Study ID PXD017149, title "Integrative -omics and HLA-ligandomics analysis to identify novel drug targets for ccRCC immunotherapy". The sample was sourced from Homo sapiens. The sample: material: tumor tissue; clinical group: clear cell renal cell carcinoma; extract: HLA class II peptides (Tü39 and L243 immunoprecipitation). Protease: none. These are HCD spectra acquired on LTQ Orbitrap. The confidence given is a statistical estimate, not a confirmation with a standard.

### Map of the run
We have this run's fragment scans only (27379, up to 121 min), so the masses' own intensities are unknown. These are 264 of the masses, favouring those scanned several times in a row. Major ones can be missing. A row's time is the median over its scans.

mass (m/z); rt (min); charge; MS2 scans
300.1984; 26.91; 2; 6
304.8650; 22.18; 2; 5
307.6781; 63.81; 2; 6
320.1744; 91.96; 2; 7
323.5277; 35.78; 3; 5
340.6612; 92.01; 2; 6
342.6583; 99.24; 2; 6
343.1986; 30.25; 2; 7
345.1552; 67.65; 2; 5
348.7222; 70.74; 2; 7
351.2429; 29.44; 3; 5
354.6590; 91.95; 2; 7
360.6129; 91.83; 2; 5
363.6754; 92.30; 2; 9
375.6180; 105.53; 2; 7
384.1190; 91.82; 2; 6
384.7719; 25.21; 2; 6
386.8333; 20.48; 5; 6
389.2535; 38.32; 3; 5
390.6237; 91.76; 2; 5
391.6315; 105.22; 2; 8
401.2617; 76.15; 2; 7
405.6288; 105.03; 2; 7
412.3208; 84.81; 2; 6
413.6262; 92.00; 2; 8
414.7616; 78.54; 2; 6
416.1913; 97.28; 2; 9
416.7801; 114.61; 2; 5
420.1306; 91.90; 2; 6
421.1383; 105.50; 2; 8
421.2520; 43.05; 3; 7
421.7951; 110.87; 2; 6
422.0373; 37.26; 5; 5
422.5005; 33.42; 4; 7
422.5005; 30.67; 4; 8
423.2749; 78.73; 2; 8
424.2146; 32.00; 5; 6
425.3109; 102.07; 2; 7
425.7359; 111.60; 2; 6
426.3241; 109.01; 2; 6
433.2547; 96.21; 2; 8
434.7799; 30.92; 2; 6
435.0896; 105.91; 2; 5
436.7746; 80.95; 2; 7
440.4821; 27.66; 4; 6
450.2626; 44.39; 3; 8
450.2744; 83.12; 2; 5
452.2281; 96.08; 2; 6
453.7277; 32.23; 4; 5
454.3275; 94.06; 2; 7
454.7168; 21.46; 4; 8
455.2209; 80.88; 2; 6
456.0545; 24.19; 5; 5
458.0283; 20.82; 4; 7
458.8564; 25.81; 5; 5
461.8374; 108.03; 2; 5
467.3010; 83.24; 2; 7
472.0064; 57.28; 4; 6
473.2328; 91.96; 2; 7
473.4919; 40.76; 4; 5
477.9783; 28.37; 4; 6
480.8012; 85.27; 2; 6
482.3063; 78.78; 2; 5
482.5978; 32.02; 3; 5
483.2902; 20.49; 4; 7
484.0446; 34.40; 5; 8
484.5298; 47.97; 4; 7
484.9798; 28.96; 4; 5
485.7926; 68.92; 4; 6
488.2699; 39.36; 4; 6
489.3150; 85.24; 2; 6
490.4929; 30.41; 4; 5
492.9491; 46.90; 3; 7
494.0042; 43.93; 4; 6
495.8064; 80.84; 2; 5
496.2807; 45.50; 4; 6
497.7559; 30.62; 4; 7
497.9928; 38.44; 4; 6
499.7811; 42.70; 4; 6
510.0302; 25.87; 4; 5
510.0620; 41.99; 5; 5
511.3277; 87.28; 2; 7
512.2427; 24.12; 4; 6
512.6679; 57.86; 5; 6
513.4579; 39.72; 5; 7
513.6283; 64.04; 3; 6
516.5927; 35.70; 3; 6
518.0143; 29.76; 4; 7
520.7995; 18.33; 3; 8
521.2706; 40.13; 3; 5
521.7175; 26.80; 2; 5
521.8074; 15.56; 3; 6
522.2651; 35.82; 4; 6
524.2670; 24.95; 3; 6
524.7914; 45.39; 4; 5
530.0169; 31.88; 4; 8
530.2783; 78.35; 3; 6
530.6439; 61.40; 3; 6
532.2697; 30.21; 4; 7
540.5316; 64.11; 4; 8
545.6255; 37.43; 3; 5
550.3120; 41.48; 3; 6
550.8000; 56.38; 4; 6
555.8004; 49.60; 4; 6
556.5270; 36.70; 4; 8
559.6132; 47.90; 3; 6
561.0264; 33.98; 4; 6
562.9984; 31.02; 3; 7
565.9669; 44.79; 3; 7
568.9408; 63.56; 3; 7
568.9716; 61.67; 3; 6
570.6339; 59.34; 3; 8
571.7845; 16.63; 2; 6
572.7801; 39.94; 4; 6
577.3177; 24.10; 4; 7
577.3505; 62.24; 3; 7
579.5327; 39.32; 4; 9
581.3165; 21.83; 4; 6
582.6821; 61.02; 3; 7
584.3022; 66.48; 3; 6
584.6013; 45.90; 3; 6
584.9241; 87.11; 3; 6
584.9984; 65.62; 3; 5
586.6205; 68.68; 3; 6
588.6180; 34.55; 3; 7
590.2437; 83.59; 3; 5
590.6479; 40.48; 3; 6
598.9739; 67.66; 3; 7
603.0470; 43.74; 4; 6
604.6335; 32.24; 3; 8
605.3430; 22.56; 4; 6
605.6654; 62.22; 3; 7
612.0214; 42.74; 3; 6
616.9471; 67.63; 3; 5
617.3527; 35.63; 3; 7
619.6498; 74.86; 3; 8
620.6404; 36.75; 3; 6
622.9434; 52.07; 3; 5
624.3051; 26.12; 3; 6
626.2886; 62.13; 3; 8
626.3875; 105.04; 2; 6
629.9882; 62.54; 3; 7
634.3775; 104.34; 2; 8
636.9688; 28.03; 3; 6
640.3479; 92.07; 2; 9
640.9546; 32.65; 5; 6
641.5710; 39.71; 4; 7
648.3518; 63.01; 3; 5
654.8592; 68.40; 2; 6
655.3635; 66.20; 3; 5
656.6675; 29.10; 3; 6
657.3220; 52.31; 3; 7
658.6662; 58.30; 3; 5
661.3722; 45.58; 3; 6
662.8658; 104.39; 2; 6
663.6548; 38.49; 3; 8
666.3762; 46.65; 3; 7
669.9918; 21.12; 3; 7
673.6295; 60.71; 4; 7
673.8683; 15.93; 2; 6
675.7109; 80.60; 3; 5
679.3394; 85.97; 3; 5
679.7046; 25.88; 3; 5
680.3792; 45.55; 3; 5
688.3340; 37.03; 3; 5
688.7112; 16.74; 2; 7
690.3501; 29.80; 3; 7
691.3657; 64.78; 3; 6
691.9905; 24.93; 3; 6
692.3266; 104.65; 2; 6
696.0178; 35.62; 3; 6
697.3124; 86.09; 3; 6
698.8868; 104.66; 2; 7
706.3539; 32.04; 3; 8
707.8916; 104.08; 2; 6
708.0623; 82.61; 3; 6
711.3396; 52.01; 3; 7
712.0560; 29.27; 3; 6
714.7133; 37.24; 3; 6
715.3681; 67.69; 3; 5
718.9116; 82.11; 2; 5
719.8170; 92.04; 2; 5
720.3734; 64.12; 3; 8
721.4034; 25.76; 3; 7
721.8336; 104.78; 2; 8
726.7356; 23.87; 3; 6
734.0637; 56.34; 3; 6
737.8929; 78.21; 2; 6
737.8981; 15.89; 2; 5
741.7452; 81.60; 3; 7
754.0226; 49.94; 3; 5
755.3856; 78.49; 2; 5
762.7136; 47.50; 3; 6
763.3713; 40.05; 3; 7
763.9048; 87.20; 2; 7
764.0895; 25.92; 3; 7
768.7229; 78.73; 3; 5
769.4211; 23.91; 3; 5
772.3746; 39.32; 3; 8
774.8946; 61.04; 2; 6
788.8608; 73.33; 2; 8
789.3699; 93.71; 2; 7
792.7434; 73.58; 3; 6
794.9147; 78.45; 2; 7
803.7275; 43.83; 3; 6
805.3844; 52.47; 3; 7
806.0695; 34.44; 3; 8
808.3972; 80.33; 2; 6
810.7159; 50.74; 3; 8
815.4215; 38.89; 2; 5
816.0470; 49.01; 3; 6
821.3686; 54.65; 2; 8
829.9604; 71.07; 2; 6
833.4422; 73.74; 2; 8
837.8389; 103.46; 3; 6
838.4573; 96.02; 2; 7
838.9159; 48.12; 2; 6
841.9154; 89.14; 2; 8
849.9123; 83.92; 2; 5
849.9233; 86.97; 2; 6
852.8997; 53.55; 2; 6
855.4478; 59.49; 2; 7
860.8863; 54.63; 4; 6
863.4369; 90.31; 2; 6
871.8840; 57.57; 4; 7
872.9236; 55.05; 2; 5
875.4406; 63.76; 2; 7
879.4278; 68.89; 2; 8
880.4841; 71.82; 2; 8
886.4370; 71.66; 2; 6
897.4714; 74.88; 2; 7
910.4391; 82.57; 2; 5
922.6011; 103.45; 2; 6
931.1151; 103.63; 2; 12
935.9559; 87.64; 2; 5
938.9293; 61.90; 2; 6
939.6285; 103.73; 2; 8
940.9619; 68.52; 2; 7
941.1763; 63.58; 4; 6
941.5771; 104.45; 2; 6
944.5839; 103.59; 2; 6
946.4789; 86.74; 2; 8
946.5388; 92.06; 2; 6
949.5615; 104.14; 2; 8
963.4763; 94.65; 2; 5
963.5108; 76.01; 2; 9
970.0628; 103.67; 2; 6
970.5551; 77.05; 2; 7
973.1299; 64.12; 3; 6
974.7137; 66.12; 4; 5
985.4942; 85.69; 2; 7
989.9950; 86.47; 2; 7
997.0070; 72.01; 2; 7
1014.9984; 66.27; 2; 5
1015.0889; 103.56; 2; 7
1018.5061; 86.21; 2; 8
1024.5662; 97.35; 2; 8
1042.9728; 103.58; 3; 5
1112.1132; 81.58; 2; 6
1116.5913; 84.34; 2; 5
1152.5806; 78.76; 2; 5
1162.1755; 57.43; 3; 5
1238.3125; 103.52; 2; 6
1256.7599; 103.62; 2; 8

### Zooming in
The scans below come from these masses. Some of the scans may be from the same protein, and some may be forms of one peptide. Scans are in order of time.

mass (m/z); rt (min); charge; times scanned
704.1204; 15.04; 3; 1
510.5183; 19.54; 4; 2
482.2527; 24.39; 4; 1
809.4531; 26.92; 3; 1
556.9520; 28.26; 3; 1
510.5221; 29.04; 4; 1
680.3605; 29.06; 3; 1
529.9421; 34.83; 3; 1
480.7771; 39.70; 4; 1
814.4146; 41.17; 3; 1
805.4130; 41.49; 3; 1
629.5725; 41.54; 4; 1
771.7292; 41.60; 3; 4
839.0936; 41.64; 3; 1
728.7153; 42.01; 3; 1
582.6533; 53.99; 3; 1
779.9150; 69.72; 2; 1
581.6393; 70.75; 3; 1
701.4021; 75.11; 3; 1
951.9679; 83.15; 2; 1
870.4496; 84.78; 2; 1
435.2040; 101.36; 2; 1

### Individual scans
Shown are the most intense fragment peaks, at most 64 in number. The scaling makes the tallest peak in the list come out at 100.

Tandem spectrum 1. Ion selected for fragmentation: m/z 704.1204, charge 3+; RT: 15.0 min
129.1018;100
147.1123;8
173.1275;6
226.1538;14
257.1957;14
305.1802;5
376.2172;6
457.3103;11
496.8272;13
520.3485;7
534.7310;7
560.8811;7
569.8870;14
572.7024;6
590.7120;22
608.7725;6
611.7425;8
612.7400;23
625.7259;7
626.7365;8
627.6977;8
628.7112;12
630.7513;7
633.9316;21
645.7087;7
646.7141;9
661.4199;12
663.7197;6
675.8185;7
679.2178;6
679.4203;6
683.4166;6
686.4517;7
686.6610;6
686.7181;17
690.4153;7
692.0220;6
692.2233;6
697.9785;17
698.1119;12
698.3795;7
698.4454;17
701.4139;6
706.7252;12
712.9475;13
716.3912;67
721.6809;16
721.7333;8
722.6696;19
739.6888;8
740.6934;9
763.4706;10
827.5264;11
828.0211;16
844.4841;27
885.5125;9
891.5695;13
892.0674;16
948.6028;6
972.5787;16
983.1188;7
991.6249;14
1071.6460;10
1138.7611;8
Leading candidate: KSIKKTPKKVKKPATAAGTK - almost certain, 99%
Ion assignments: [(129.1018, "y1-H2O"), (147.1123, "y1"), (226.1538, "int. PK"), (257.1957, "int. KK"), (305.1802, "y3"), (376.2172, "y4"), (457.3103, "b4"), (520.3485, "b9++"), (560.8811, "b10-H2O++"), (569.8870, "b10++"), (633.9316, "b11++"), (661.4199, "y19+++"), (686.4517, "b6"), (697.9785, "b12++"), (698.1119, "precursor-H2O+++"), (698.3795, "y8-H2O"), (698.4454, "precursor-NH3+++"), (712.9475, "y14++"), (716.3912, "y8"), (763.4706, "y15++"), (844.4841, "y9"), (891.5695, "y17++"), (892.0674, "y17++ M+1"), (972.5787, "y10"), (983.1188, "y19-NH3++"), (991.6249, "y19++"), (1071.6460, "y11"), (1138.7611, "b10")]

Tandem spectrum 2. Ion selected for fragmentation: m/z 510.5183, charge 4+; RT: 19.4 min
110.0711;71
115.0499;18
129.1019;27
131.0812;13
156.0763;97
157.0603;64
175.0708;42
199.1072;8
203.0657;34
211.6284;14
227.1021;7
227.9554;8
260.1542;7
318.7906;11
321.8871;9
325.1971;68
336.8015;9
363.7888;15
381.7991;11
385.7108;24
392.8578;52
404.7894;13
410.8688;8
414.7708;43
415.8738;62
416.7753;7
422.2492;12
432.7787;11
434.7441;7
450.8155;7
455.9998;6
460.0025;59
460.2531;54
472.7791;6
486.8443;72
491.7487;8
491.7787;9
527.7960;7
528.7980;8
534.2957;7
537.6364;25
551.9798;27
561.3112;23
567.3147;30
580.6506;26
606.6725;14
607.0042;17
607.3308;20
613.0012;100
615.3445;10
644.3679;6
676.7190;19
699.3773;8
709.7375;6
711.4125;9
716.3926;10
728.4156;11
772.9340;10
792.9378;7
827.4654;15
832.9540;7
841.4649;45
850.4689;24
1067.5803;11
Leading candidate: SDPETRVKIQDAHRLHH - highly likely, 90%
Ion assignments: [(110.0711, "immonium H"), (156.0763, "y1"), (175.0708, "a2"), (203.0657, "b2"), (385.7108, "y6++"), (460.0025, "y15++++"), (460.2531, "y15++++ M+1"), (537.6364, "y13+++"), (580.6506, "y14+++"), (613.0012, "y15+++"), (699.3773, "y5"), (711.4125, "int. PETRVK")]

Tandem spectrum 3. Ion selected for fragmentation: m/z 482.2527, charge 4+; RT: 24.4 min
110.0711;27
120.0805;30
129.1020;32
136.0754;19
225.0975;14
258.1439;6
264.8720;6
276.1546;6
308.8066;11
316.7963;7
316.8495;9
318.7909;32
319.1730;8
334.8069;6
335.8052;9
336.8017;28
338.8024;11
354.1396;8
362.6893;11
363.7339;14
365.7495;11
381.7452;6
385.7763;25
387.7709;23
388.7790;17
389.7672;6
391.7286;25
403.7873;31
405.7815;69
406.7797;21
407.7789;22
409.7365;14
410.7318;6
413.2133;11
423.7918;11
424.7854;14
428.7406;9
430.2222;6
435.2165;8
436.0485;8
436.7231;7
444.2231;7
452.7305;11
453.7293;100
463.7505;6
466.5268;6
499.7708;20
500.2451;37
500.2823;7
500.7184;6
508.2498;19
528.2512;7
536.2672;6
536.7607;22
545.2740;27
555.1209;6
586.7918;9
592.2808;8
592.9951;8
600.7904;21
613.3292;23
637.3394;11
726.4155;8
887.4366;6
Leading candidate: ERTIHSYQGQIISHEK - almost certain, 99%
Ion assignments: [(110.0711, "immonium H"), (129.1020, "y1-H2O"), (136.0754, "immonium Y"), (258.1439, "y2-H2O"), (276.1546, "y2"), (319.1730, "b5++"), (354.1396, "int. SHE"), (362.6893, "b6++"), (413.2133, "y3"), (435.2165, "b7-H2O++"), (444.2231, "b7++"), (500.2451, "y4"), (500.2823, "b4"), (508.2498, "b8++"), (528.2512, "b9-NH3++"), (536.7607, "b9++"), (592.2808, "b10-NH3++"), (600.7904, "b10++"), (613.3292, "y5"), (637.3394, "b5"), (726.4155, "y6"), (887.4366, "b7")]

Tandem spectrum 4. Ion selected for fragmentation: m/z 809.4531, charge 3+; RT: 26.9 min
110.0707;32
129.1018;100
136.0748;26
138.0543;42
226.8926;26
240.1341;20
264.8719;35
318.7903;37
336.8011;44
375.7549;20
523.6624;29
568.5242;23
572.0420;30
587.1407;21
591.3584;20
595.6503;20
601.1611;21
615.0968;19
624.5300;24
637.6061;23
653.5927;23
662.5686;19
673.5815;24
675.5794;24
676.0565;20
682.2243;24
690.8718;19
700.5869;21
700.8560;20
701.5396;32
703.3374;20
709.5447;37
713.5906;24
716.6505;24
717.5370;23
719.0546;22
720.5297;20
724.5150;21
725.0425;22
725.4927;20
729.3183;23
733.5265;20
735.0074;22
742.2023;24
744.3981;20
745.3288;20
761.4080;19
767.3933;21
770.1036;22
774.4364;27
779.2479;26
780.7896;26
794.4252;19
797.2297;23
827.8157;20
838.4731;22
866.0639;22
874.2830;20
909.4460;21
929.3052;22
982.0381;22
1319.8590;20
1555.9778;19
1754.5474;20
Leading candidate: unassigned

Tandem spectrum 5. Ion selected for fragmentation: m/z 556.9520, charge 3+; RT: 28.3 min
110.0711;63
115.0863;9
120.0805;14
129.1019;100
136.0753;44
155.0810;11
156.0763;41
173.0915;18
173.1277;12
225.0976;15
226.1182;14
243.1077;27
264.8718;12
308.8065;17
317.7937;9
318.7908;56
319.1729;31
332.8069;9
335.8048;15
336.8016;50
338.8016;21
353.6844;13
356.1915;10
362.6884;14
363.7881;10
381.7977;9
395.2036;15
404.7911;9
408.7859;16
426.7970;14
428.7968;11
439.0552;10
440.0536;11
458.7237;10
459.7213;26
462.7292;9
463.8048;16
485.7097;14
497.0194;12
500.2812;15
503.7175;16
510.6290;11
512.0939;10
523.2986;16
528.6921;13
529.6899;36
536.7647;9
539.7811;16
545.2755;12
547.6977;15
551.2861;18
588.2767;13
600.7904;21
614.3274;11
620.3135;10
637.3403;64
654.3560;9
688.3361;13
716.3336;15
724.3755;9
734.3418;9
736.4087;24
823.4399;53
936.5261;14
Relative to scan 3, the neutral mass is about 257.15 Da lighter. Shared peaks include that scan's b4, b5, b5++, b6++, b9++ and b10++. Moved by the same mass: that scan's y5 to 356.1915 (y3 here).
Leading candidate: ERTIHSYQGQIISH - almost certain, 99%
Ion assignments: [(110.0711, "immonium H"), (136.0753, "immonium Y"), (156.0763, "y1"), (225.0976, "y2-H2O"), (243.1077, "y2"), (319.1729, "b5++"), (353.6844, "b6-H2O++"), (356.1915, "y3"), (362.6884, "b6++"), (500.2812, "b4"), (536.7647, "b9++"), (600.7904, "b10++"), (620.3135, "b5-NH3"), (637.3403, "b5"), (654.3560, "y6"), (724.3755, "b6")]
Probably mixed in: EANKYQISVNKYRG, 3+, precursor 557.30. Ions: y3 395.2036, y4 523.2986, b6 734.3418, y6 736.4087, y7 823.4399, y8 936.5261

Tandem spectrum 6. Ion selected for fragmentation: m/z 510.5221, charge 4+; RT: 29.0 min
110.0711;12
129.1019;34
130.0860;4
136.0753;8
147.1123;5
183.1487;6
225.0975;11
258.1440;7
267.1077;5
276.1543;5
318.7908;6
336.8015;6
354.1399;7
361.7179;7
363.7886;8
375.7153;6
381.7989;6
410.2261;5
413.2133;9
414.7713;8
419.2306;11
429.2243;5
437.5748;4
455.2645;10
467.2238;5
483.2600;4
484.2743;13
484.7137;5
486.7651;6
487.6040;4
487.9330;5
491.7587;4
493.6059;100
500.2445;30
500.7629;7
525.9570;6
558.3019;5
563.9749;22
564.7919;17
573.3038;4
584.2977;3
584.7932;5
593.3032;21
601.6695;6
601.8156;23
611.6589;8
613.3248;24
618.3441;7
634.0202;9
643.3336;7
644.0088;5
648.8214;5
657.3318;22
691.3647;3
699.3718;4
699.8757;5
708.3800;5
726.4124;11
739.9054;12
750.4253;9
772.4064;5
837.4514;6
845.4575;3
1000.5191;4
Compared with scan 3, this peptide measures about 113.08 Da heavier. The peaks in common include that scan's y2, y3, y4, y5 and y6. Shifted by that mass, divided by the ion's charge: scan 3's b5 to 750.4253 (b6 here), b5++ to 375.7153 (b6++ here), b6++ to 419.2306 (b7++ here), b7 to 1000.5191 (b8 here), b7++ to 500.7629 (b8++ here).
Leading candidate: LERTIHSYQGQIISHEK - almost certain, 99%
Ion assignments: [(110.0711, "immonium H"), (129.1019, "y1-H2O"), (130.0860, "y1-NH3"), (136.0753, "immonium Y"), (147.1123, "y1"), (225.0975, "int. HS"), (258.1440, "y2-H2O"), (267.1077, "int. HE"), (276.1543, "y2"), (354.1399, "int. SHE"), (375.7153, "b6++"), (410.2261, "b7-H2O++"), (413.2133, "y3"), (419.2306, "b7++"), (467.2238, "int. ISHE"), (483.2600, "b4-NH3"), (491.7587, "b8-H2O++"), (500.2445, "y4"), (500.7629, "b8++"), (564.7919, "b9++"), (584.2977, "b10-H2O++"), (584.7932, "b10-NH3++"), (593.3032, "b10++"), (601.8156, "y10++"), (613.3248, "y5"), (648.8214, "b11-NH3++"), (657.3318, "b11++"), (726.4124, "y6"), (750.4253, "b6"), (837.4514, "b7"), (1000.5191, "b8")]

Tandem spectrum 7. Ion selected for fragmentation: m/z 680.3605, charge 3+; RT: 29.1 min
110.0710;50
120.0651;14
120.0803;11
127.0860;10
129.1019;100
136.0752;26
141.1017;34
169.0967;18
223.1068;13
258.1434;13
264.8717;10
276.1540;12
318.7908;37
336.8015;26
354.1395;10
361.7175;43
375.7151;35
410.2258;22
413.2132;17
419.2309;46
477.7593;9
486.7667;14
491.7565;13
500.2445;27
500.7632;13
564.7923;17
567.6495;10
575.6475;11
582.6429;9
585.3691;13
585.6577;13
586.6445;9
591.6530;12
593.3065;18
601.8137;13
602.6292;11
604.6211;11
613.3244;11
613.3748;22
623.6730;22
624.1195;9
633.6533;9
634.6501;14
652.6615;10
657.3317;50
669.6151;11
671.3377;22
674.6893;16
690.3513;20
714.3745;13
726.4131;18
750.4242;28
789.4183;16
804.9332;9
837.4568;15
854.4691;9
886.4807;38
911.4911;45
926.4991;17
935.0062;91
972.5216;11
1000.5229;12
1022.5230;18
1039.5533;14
The same neutral mass as scan 6, in a different charge state and at about the same time. The peaks in common include that scan's b10++, b11++, y2, y3, y4, y5, y6 and y10++.
Leading candidate: LERTIHSYQGQIISHEK - almost certain, 99%
Ion assignments: [(110.0710, "immonium H"), (129.1019, "y1-H2O"), (136.0752, "immonium Y"), (258.1434, "y2-H2O"), (276.1540, "y2"), (354.1395, "int. SHE"), (375.7151, "b6++"), (410.2258, "b7-H2O++"), (413.2132, "y3"), (419.2309, "b7++"), (491.7565, "b8-H2O++"), (500.2445, "y4"), (500.7632, "b8++"), (564.7923, "b9++"), (593.3065, "b10++"), (601.8137, "y10++"), (613.3244, "y5"), (657.3317, "b11++"), (674.6893, "precursor-NH3+++"), (726.4131, "y6"), (750.4242, "b6"), (804.9332, "b14-H2O++"), (837.4568, "b7"), (854.4691, "y7"), (911.4911, "y8"), (972.5216, "a8"), (1000.5229, "b8"), (1022.5230, "y9-NH3"), (1039.5533, "y9")]

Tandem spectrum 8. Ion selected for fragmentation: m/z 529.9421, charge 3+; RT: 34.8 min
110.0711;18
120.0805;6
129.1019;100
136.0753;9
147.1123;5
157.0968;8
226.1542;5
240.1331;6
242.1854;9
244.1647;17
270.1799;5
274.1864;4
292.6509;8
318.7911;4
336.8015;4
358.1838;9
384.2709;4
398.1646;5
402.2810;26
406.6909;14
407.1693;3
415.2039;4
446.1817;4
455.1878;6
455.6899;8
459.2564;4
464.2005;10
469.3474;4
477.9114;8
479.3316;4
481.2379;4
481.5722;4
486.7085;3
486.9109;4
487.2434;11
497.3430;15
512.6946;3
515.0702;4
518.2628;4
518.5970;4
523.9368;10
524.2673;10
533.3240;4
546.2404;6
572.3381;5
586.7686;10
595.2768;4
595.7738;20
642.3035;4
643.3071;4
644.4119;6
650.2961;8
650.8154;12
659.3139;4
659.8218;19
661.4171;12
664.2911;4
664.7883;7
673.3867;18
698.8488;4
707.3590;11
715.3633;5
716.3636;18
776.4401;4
Leading candidate: not identified

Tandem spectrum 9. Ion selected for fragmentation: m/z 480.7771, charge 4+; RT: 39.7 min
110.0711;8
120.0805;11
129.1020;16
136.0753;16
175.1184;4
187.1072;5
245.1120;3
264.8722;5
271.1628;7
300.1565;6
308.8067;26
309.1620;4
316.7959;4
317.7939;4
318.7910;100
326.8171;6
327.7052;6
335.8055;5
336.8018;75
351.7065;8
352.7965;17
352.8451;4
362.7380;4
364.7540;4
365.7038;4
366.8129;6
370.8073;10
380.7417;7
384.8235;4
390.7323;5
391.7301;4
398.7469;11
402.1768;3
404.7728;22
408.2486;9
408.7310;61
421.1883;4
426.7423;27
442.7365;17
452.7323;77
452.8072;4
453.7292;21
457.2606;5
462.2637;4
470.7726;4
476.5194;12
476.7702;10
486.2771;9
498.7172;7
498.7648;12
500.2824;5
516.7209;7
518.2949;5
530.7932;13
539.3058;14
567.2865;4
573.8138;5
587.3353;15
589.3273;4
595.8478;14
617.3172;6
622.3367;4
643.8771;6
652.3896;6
Leading candidate: SGRGKMLLFSGRRLWR - highly likely, 90%
Ion assignments: [(120.0805, "immonium F"), (175.1184, "y1"), (300.1565, "b6-H2O++"), (309.1620, "b6++"), (365.7038, "b7++"), (476.5194, "precursor-NH3++++"), (476.7702, "precursor-NH3++++ M+1"), (486.2771, "b5"), (587.3353, "y9-NH3++"), (595.8478, "y9++"), (617.3172, "b6"), (643.8771, "y10-NH3++"), (652.3896, "y10++")]

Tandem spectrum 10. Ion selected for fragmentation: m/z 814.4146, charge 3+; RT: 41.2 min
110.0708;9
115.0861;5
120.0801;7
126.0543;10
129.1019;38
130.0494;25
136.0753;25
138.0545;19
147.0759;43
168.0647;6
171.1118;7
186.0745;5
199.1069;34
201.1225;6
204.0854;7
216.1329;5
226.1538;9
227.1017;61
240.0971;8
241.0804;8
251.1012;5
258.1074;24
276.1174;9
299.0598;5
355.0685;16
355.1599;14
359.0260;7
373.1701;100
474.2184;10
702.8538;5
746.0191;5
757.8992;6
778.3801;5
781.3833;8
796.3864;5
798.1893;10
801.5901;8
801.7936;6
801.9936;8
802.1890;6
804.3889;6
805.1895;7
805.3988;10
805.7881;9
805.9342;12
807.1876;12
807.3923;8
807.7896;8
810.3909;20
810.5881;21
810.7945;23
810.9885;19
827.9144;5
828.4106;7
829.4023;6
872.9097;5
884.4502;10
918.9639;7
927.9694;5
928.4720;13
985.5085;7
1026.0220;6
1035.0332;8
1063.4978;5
Leading candidate: KPSKQSNNKYAASSYLSLTPEQ - highly likely, 90%
Ion assignments: [(130.0494, "y1-NH3"), (136.0753, "immonium Y"), (147.0759, "y1"), (226.1538, "b2"), (258.1074, "y2-H2O"), (276.1174, "y2"), (355.1599, "y3-H2O"), (373.1701, "y3"), (474.2184, "y4"), (702.8538, "b13++"), (827.9144, "b15++"), (828.4106, "b15++ M+1"), (884.4502, "b8"), (918.9639, "b17-H2O++"), (927.9694, "b17++"), (1026.0220, "b19-H2O++"), (1035.0332, "b19++")]

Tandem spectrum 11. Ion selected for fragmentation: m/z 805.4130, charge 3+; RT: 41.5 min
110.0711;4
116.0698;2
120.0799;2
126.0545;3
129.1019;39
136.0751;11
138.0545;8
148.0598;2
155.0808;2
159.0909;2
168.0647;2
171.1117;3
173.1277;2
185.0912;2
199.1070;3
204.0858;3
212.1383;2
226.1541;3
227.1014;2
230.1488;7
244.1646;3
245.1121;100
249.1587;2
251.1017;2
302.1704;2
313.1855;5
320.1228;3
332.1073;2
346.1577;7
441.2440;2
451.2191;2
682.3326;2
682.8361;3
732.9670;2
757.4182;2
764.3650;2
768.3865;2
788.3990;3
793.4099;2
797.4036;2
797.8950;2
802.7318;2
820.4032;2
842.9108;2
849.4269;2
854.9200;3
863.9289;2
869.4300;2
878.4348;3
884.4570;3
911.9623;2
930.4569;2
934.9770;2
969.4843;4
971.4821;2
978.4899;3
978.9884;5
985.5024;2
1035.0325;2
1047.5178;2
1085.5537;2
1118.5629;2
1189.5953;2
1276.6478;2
Leading candidate: TKPSKQSNNKYAASSYLSLTPE - highly likely, 90%
Ion assignments: [(136.0751, "immonium Y"), (148.0598, "y1"), (185.0912, "int. PS"), (199.1070, "b4-NH3++"), (212.1383, "b2-H2O"), (226.1541, "int. KP"), (227.1014, "y2-H2O"), (230.1488, "b2"), (245.1121, "y2"), (251.1017, "int. SY"), (302.1704, "int. SLT"), (313.1855, "int. KPS"), (346.1577, "y3"), (441.2440, "int. PSKQ"), (451.2191, "int. SSYL"), (757.4182, "b7"), (820.4032, "y15-H2O++"), (869.4300, "b16-H2O++"), (878.4348, "b16++"), (934.9770, "b17++"), (969.4843, "b18-H2O++"), (978.4899, "b18++"), (978.9884, "b18++ M+1"), (985.5024, "b9"), (1035.0325, "b19++"), (1085.5537, "b20++"), (1276.6478, "b11")]

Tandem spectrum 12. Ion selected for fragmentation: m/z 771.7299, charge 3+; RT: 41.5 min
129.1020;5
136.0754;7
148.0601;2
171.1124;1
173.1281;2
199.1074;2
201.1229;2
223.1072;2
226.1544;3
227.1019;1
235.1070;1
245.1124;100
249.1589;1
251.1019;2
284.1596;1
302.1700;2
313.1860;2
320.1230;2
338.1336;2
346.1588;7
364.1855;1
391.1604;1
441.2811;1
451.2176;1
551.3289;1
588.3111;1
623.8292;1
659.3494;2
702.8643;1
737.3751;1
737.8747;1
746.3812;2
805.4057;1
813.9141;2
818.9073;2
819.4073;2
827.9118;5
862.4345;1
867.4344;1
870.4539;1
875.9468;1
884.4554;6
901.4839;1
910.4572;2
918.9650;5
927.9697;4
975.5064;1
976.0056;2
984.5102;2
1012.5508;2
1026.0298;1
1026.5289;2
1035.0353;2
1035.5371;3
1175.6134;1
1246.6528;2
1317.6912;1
Compared with scan 11, this peptide measures about 101.05 Da lighter. The peaks in common include scan 11's y1, y2 and y3. Shifted by that mass, divided by the ion's charge: that scan's b9 to 884.4554 (b8 here), b11 to 1175.6134 (b10 here), b16++ to 827.9118 (b15++ here), b18++ to 927.9697 (b17++ here), b19++ to 984.5102 (b18++ here).
Leading candidate: KPSKQSNNKYAASSYLSLTPE - almost certain, 99%
Ion assignments: [(136.0754, "immonium Y"), (148.0601, "y1"), (171.1124, "int. TP-CO"), (173.1281, "int. LS-CO"), (199.1074, "int. TP"), (201.1229, "int. LS"), (223.1072, "int. SY-CO"), (226.1544, "b2"), (227.1019, "y2-H2O"), (235.1070, "int. YA"), (245.1124, "y2"), (251.1019, "int. SY"), (284.1596, "int. SLT-H2O"), (302.1700, "int. SLT"), (313.1860, "b3"), (320.1230, "int. SSY-H2O"), (338.1336, "int. SSY"), (346.1588, "y3"), (364.1855, "int. SYL"), (441.2811, "b4"), (451.2176, "int. SSYL"), (551.3289, "b5-H2O"), (588.3111, "b10++"), (623.8292, "b11++"), (702.8643, "b13++"), (737.3751, "b14-H2O++"), (737.8747, "b14-H2O++ M+1"), (746.3812, "b14++"), (818.9073, "b15-H2O++"), (819.4073, "b15-H2O++ M+1"), (827.9118, "b15++"), (867.4344, "b8-NH3"), (875.9468, "b16-NH3++"), (884.4554, "b8"), (918.9650, "b17-H2O++"), (927.9697, "b17++"), (975.5064, "b18-H2O++"), (976.0056, "b18-NH3++"), (984.5102, "b18++"), (1012.5508, "b9"), (1026.0298, "b19-H2O++"), (1026.5289, "b19-NH3++"), (1035.0353, "b19++"), (1035.5371, "b19++ M+1"), (1175.6134, "b10"), (1246.6528, "b11"), (1317.6912, "b12")]

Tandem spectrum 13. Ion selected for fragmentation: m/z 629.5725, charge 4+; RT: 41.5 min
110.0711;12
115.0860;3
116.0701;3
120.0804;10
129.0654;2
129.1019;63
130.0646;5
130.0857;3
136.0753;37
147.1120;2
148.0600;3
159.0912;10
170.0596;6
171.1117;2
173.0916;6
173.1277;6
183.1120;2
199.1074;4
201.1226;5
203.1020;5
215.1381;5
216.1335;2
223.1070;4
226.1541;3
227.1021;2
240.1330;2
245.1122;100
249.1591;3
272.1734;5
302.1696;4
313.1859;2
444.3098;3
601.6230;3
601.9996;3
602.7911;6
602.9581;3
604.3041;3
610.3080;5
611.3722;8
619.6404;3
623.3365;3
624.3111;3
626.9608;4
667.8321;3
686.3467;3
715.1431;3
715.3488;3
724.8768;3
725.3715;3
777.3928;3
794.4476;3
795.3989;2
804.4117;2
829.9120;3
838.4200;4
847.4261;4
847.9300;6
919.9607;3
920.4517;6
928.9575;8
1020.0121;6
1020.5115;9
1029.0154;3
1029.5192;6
Relative to scan 11, this peptide measures about 101.04 Da heavier. Shared peaks include scan 11's y1 and y2. Shifted by that mass, divided by the ion's charge: that scan's b16++ to 928.9575 (b17++ here), b18++ to 1029.0154 (b19++ here).
Leading candidate: TTKPSKQSNNKYAASSYLSLTPE - highly likely, 90%
Ion assignments: [(136.0753, "immonium Y"), (148.0600, "y1"), (171.1117, "int. TP-CO"), (173.1277, "int. LS-CO"), (183.1120, "int. LS-H2O"), (199.1074, "int. TP"), (201.1226, "int. LS"), (203.1020, "b2"), (215.1381, "int. LT"), (216.1335, "int. SK"), (226.1541, "int. KP"), (227.1021, "y2-H2O"), (245.1122, "y2"), (302.1696, "int. SLT"), (313.1859, "b3-H2O"), (604.3041, "y22++++"), (619.6404, "b17+++"), (686.3467, "b19+++"), (724.8768, "b13++"), (795.3989, "b15-NH3++"), (804.4117, "y7-H2O"), (838.4200, "b16-H2O++"), (847.4261, "b16++"), (847.9300, "b16++ M+1"), (919.9607, "b17-H2O++"), (920.4517, "b17-NH3++"), (928.9575, "b17++"), (1020.0121, "b19-H2O++"), (1020.5115, "b19-NH3++"), (1029.0154, "b19++"), (1029.5192, "b19++ M+1")]

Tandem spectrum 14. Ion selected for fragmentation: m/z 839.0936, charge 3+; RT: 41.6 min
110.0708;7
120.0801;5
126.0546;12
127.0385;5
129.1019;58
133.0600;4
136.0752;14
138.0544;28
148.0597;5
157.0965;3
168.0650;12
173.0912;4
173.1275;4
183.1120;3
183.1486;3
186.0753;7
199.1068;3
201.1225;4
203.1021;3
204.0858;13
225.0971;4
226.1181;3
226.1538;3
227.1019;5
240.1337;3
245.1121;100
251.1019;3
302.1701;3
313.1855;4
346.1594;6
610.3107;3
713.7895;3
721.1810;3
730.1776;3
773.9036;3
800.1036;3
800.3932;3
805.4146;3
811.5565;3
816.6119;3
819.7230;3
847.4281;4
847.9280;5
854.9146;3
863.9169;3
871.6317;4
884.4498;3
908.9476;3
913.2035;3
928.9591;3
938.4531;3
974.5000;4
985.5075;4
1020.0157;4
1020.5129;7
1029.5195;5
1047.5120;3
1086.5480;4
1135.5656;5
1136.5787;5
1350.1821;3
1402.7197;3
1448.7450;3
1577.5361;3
The same neutral mass as scan 13, in a different charge state and at about the same time. Recurring here: that scan's b2, b16++, b17++, y1 and y2.
Leading candidate: TTKPSKQSNNKYAASSYLSLTPE - highly likely, 90%
Ion assignments: [(136.0752, "immonium Y"), (148.0597, "y1"), (157.0965, "b3-H2O++"), (203.1021, "b2"), (227.1019, "y2-H2O"), (245.1121, "y2"), (302.1701, "int. SLT"), (313.1855, "b3-H2O"), (346.1594, "y3"), (805.4146, "y22+++"), (847.4281, "b16++"), (847.9280, "b16++ M+1"), (863.9169, "y16-H2O++"), (928.9591, "b17++"), (985.5075, "b18++"), (1020.0157, "b19-H2O++"), (1020.5129, "b19-NH3++"), (1086.5480, "b10"), (1448.7450, "b13")]

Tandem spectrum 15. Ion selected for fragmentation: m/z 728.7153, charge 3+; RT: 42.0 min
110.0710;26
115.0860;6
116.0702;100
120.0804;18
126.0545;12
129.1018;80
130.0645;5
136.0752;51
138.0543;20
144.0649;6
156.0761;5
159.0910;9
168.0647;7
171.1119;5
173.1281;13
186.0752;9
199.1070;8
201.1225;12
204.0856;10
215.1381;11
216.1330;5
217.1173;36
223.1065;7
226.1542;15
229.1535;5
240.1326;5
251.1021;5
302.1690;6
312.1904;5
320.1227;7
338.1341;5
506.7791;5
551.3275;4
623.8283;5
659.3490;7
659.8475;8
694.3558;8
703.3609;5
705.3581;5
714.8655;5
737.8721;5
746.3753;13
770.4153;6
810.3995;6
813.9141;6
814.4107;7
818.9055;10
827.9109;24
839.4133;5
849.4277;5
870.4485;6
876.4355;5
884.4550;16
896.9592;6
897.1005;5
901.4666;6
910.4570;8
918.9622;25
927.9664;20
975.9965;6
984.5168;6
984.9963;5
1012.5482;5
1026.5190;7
Relative to scan 12, this peptide measures about 129.04 Da lighter. Recurring here: that scan's b2, b8, b9, b11++, b14++, b15++, b17++ and b18++. Moved by the same mass: that scan's y2 to 116.0702 (y1 here), y3 to 217.1173 (y2 here).
Leading candidate: KPSKQSNNKYAASSYLSLTP - almost certain, 99%
Ion assignments: [(116.0702, "y1"), (136.0752, "immonium Y"), (173.1281, "int. LS-CO"), (199.1070, "y2-H2O"), (201.1225, "int. LS"), (215.1381, "int. LT"), (216.1330, "int. SK"), (217.1173, "y2"), (223.1065, "int. SY-CO"), (226.1542, "b2"), (251.1021, "int. SY"), (302.1690, "int. SLT"), (312.1904, "y3-H2O"), (320.1227, "int. SSY-H2O"), (338.1341, "int. SSY"), (506.7791, "b9++"), (551.3275, "b5-H2O"), (623.8283, "b11++"), (659.3490, "b12++"), (659.8475, "b12++ M+1"), (694.3558, "b13-NH3++"), (737.8721, "b14-NH3++"), (746.3753, "b14++"), (770.4153, "b7"), (818.9055, "b15-H2O++"), (827.9109, "b15++"), (849.4277, "y8-H2O"), (884.4550, "b8"), (918.9622, "b17-H2O++"), (927.9664, "b17++"), (975.9965, "b18-NH3++"), (984.5168, "b18++"), (1012.5482, "b9"), (1026.5190, "b19-NH3++")]

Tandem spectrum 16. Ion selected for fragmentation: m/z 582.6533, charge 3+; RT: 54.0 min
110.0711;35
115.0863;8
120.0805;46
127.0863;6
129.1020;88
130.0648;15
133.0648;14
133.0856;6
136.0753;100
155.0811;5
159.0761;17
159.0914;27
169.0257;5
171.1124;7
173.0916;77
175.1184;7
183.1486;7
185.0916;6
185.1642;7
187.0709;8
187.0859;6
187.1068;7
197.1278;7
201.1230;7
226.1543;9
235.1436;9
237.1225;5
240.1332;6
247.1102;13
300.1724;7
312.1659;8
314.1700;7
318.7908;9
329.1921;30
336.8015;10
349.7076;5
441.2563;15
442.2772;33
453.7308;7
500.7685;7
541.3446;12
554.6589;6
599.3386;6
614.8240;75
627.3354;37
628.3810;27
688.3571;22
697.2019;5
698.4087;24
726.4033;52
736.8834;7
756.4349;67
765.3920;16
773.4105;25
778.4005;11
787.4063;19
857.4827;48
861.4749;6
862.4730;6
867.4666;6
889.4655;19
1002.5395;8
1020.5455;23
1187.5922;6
Leading candidate: GRQVWVYTGASVLGPR - almost certain, 99%
Ion assignments: [(127.0863, "int. GP-CO"), (136.0753, "immonium Y"), (155.0811, "int. GP"), (159.0761, "int. TG"), (159.0914, "immonium W"), (171.1124, "int. LG"), (175.1184, "y1"), (187.1068, "int. SV"), (312.1659, "y3-NH3"), (314.1700, "b5++"), (329.1921, "y3"), (441.2563, "b4"), (442.2772, "y4"), (541.3446, "y5"), (599.3386, "a5"), (627.3354, "b5"), (628.3810, "y6"), (698.4087, "a6"), (726.4033, "b6"), (756.4349, "y8"), (857.4827, "y9"), (861.4749, "a7"), (862.4730, "a7 M+1"), (889.4655, "b7"), (1002.5395, "y10-H2O"), (1020.5455, "y10"), (1187.5922, "b11-H2O")]

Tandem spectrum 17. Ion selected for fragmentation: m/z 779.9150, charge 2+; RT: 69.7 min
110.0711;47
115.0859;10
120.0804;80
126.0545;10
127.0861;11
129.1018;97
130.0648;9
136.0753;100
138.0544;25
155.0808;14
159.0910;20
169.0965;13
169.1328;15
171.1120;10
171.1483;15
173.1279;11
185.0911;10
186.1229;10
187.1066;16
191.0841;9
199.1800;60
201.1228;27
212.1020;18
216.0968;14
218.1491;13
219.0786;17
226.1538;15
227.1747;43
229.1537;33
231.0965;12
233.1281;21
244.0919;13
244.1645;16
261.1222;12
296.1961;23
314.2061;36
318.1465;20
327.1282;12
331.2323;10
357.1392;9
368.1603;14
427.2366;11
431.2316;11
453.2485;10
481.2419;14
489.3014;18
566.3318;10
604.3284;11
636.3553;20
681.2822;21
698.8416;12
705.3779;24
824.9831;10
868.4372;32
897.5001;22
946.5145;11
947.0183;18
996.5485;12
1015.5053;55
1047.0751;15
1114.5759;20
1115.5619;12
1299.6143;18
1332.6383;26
Leading candidate: ILSMVFYTDSAIAK - almost certain, 99%
Ion assignments: [(120.0804, "immonium F"), (129.1018, "y1-H2O"), (136.0753, "immonium Y"), (191.0841, "int. SM-CO"), (199.1800, "a2"), (201.1228, "y2-NH3"), (218.1491, "y2"), (219.0786, "int. SM"), (227.1747, "b2"), (296.1961, "b3-H2O"), (314.2061, "b3"), (318.1465, "int. SMV"), (331.2323, "y3"), (427.2366, "b4-H2O"), (431.2316, "int. LSMV"), (489.3014, "y5"), (604.3284, "y6"), (705.3779, "y7"), (868.4372, "y8"), (1015.5053, "y9"), (1114.5759, "y10"), (1332.6383, "y12")]

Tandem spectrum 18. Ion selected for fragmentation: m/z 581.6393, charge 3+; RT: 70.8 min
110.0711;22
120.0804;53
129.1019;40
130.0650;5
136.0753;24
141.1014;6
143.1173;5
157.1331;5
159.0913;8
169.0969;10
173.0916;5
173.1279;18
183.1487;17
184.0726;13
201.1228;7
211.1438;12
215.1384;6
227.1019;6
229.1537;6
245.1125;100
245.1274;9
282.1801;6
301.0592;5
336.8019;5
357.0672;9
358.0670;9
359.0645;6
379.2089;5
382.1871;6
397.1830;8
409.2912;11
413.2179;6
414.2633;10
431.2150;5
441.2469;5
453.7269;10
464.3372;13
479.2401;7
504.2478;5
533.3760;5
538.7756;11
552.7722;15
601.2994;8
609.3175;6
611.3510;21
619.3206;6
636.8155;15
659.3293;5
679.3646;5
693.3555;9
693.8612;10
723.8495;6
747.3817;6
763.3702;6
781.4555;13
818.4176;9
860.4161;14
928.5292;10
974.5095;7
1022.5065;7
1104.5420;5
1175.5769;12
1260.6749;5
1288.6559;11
Leading candidate: IPPFHPFHPFPALPE - highly likely, 90%
Ion assignments: [(110.0711, "immonium H"), (120.0804, "immonium F"), (183.1487, "a2"), (211.1438, "b2"), (227.1019, "y2-H2O"), (245.1125, "y2"), (282.1801, "int. PAL"), (382.1871, "int. PFH"), (413.2179, "int. PFPA"), (479.2401, "y12+++"), (609.3175, "b10++"), (693.3555, "b12++"), (693.8612, "b12++ M+1"), (763.3702, "int. PFHPFH"), (1288.6559, "y11")]

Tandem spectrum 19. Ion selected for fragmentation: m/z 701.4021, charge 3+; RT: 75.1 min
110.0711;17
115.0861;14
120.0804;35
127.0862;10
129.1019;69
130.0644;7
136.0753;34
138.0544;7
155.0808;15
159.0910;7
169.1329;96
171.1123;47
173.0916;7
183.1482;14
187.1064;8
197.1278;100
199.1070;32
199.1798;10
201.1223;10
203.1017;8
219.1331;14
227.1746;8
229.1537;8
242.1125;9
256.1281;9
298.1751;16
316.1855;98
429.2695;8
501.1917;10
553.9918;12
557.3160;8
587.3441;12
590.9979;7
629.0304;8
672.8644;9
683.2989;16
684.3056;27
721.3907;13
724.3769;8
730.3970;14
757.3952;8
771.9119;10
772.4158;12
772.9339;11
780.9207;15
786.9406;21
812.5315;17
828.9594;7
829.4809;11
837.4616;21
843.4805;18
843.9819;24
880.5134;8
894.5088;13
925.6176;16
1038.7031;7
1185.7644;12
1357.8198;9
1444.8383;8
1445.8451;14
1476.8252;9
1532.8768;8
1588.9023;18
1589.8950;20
Leading candidate: TPGSSGDFIIRTSKLLIPVT - highly likely, 90%
Ion assignments: [(120.0804, "immonium F"), (171.1123, "a2"), (199.1070, "b2"), (201.1223, "y2-H2O"), (219.1331, "y2"), (242.1125, "int. PGS"), (256.1281, "b3"), (298.1751, "y3-H2O"), (316.1855, "y3"), (429.2695, "y4"), (501.1917, "int. PGSSGD"), (724.3769, "b14++"), (771.9119, "b15-H2O++"), (772.4158, "b15-H2O++ M+1"), (780.9207, "b15++"), (837.4616, "b16++"), (880.5134, "y16++")]

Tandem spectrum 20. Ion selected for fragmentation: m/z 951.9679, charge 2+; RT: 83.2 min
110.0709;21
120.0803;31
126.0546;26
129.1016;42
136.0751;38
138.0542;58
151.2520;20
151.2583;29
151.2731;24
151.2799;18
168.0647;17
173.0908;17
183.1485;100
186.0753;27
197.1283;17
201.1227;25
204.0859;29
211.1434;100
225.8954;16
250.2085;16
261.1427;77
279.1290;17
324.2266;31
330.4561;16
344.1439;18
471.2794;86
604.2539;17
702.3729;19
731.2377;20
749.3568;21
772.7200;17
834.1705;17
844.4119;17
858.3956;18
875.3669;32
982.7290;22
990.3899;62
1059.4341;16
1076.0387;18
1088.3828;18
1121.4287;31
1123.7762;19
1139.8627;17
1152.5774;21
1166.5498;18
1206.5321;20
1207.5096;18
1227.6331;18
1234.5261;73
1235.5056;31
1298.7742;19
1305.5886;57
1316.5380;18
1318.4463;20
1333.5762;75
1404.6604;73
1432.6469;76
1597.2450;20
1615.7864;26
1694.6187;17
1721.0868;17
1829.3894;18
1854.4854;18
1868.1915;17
Leading candidate: GGYYRYDDMLVVPIIE - highly likely, 90%
Ion assignments: [(136.0751, "immonium Y"), (261.1427, "y2"), (324.2266, "int. PII"), (471.2794, "y4"), (875.3669, "b7"), (990.3899, "b8"), (1121.4287, "b9"), (1305.5886, "a11"), (1333.5762, "b11"), (1404.6604, "a12"), (1432.6469, "b12")]

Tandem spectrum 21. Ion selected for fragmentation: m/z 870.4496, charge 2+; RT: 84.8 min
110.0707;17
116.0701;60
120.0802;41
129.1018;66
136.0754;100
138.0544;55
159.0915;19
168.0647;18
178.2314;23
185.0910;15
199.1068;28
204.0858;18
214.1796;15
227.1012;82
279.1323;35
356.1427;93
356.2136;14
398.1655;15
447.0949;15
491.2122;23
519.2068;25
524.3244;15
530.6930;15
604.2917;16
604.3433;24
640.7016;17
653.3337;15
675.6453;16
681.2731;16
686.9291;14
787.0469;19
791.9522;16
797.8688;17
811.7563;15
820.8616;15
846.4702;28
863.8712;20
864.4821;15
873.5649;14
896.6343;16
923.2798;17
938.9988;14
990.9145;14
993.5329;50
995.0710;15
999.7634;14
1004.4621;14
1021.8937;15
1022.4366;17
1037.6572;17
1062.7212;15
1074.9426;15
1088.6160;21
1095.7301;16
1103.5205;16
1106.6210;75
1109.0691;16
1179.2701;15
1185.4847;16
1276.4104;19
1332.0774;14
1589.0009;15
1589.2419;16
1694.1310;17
Leading candidate: GGTFKLELFLPEEYP - highly likely, 90%
Ion assignments: [(116.0701, "y1"), (120.0802, "immonium F"), (136.0754, "immonium Y"), (279.1323, "y2"), (356.1427, "int. PEE"), (356.2136, "int. LEL"), (519.2068, "y4-H2O"), (604.3433, "b6"), (846.4702, "b8"), (993.5329, "b9"), (1088.6160, "b10-H2O"), (1106.6210, "b10")]

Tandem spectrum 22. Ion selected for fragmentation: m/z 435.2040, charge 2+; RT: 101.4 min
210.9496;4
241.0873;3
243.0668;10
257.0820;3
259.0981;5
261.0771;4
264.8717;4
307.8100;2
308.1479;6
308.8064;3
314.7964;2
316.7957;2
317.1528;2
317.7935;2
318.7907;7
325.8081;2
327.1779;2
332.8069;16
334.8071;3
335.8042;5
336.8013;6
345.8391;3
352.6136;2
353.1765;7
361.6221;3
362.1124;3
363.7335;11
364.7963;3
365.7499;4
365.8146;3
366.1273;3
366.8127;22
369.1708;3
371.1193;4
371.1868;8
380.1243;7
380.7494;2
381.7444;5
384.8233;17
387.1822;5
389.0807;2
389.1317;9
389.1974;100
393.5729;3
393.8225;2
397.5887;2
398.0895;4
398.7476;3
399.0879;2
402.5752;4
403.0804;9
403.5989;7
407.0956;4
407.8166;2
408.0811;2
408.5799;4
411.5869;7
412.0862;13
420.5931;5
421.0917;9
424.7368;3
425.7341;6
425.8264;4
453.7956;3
Leading candidate: none found

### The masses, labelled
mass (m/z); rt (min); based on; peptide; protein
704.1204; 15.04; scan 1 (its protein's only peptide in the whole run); KSIKKTPKKVKKPATAAGTK; H1-3 (rests on one peptide)
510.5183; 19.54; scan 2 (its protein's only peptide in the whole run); SDPETRVKIQDAHRLHH; WDR1 (rests on one peptide)
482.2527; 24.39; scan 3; ERTIHSYQGQIISHEK; MIA2
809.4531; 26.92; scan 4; unassigned; -
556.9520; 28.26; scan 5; ERTIHSYQGQIISH; MIA2
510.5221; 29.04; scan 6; LERTIHSYQGQIISHEK; MIA2
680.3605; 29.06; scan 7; LERTIHSYQGQIISHEK; MIA2
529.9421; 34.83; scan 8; unassigned; -
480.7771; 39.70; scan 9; SGRGKMLLFSGRRLWR; MMP9
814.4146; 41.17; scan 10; KPSKQSNNKYAASSYLSLTPEQ; Immunoglobulin lambda-1 light chain (P0DOX8) (or a close relative)
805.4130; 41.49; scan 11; TKPSKQSNNKYAASSYLSLTPE; Immunoglobulin lambda-1 light chain (P0DOX8) (or a close relative)
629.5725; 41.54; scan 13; TTKPSKQSNNKYAASSYLSLTPE; Immunoglobulin lambda-1 light chain (P0DOX8) (or a close relative)
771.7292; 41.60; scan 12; KPSKQSNNKYAASSYLSLTPE; Immunoglobulin lambda-1 light chain (P0DOX8) (or a close relative)
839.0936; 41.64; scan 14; TTKPSKQSNNKYAASSYLSLTPE; Immunoglobulin lambda-1 light chain (P0DOX8) (or a close relative)
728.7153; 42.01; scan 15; KPSKQSNNKYAASSYLSLTP; Immunoglobulin lambda-1 light chain (P0DOX8) (or a close relative)
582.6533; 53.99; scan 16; GRQVWVYTGASVLGPR; MMP9
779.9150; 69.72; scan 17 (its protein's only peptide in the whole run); ILSMVFYTDSAIAK; NRP1 (rests on one peptide)
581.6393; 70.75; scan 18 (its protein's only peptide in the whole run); IPPFHPFHPFPALPE; APLP2 (rests on one peptide)
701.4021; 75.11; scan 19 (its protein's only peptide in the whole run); TPGSSGDFIIRTSKLLIPVT; OIT3 (rests on one peptide)
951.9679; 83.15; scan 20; GGYYRYDDMLVVPIIE; APIP
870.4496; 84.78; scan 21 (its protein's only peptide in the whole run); GGTFKLELFLPEEYP; UBE2N (rests on one peptide)
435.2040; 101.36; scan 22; unassigned; -

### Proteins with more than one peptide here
- Scans 3, 5, 6 and 7: 3 peptides of Melanoma inhibitory activity protein 2 (MIA2, Q96PC5). These scans cover residues 1050-1066 of its 1412 residues.
- Scans 9 and 16: 2 peptides of Matrix metalloproteinase-9 (MMP9, P14780). These scans cover residues 584-599 and 619-634 of its 707 residues.
- Scans 10, 11, 12, 13, 14 and 15: 5 peptides of Immunoglobulin lambda-1 light chain (P0DOX8). These scans cover residues 165-188 of its 216 residues. Each could also come from a close relative.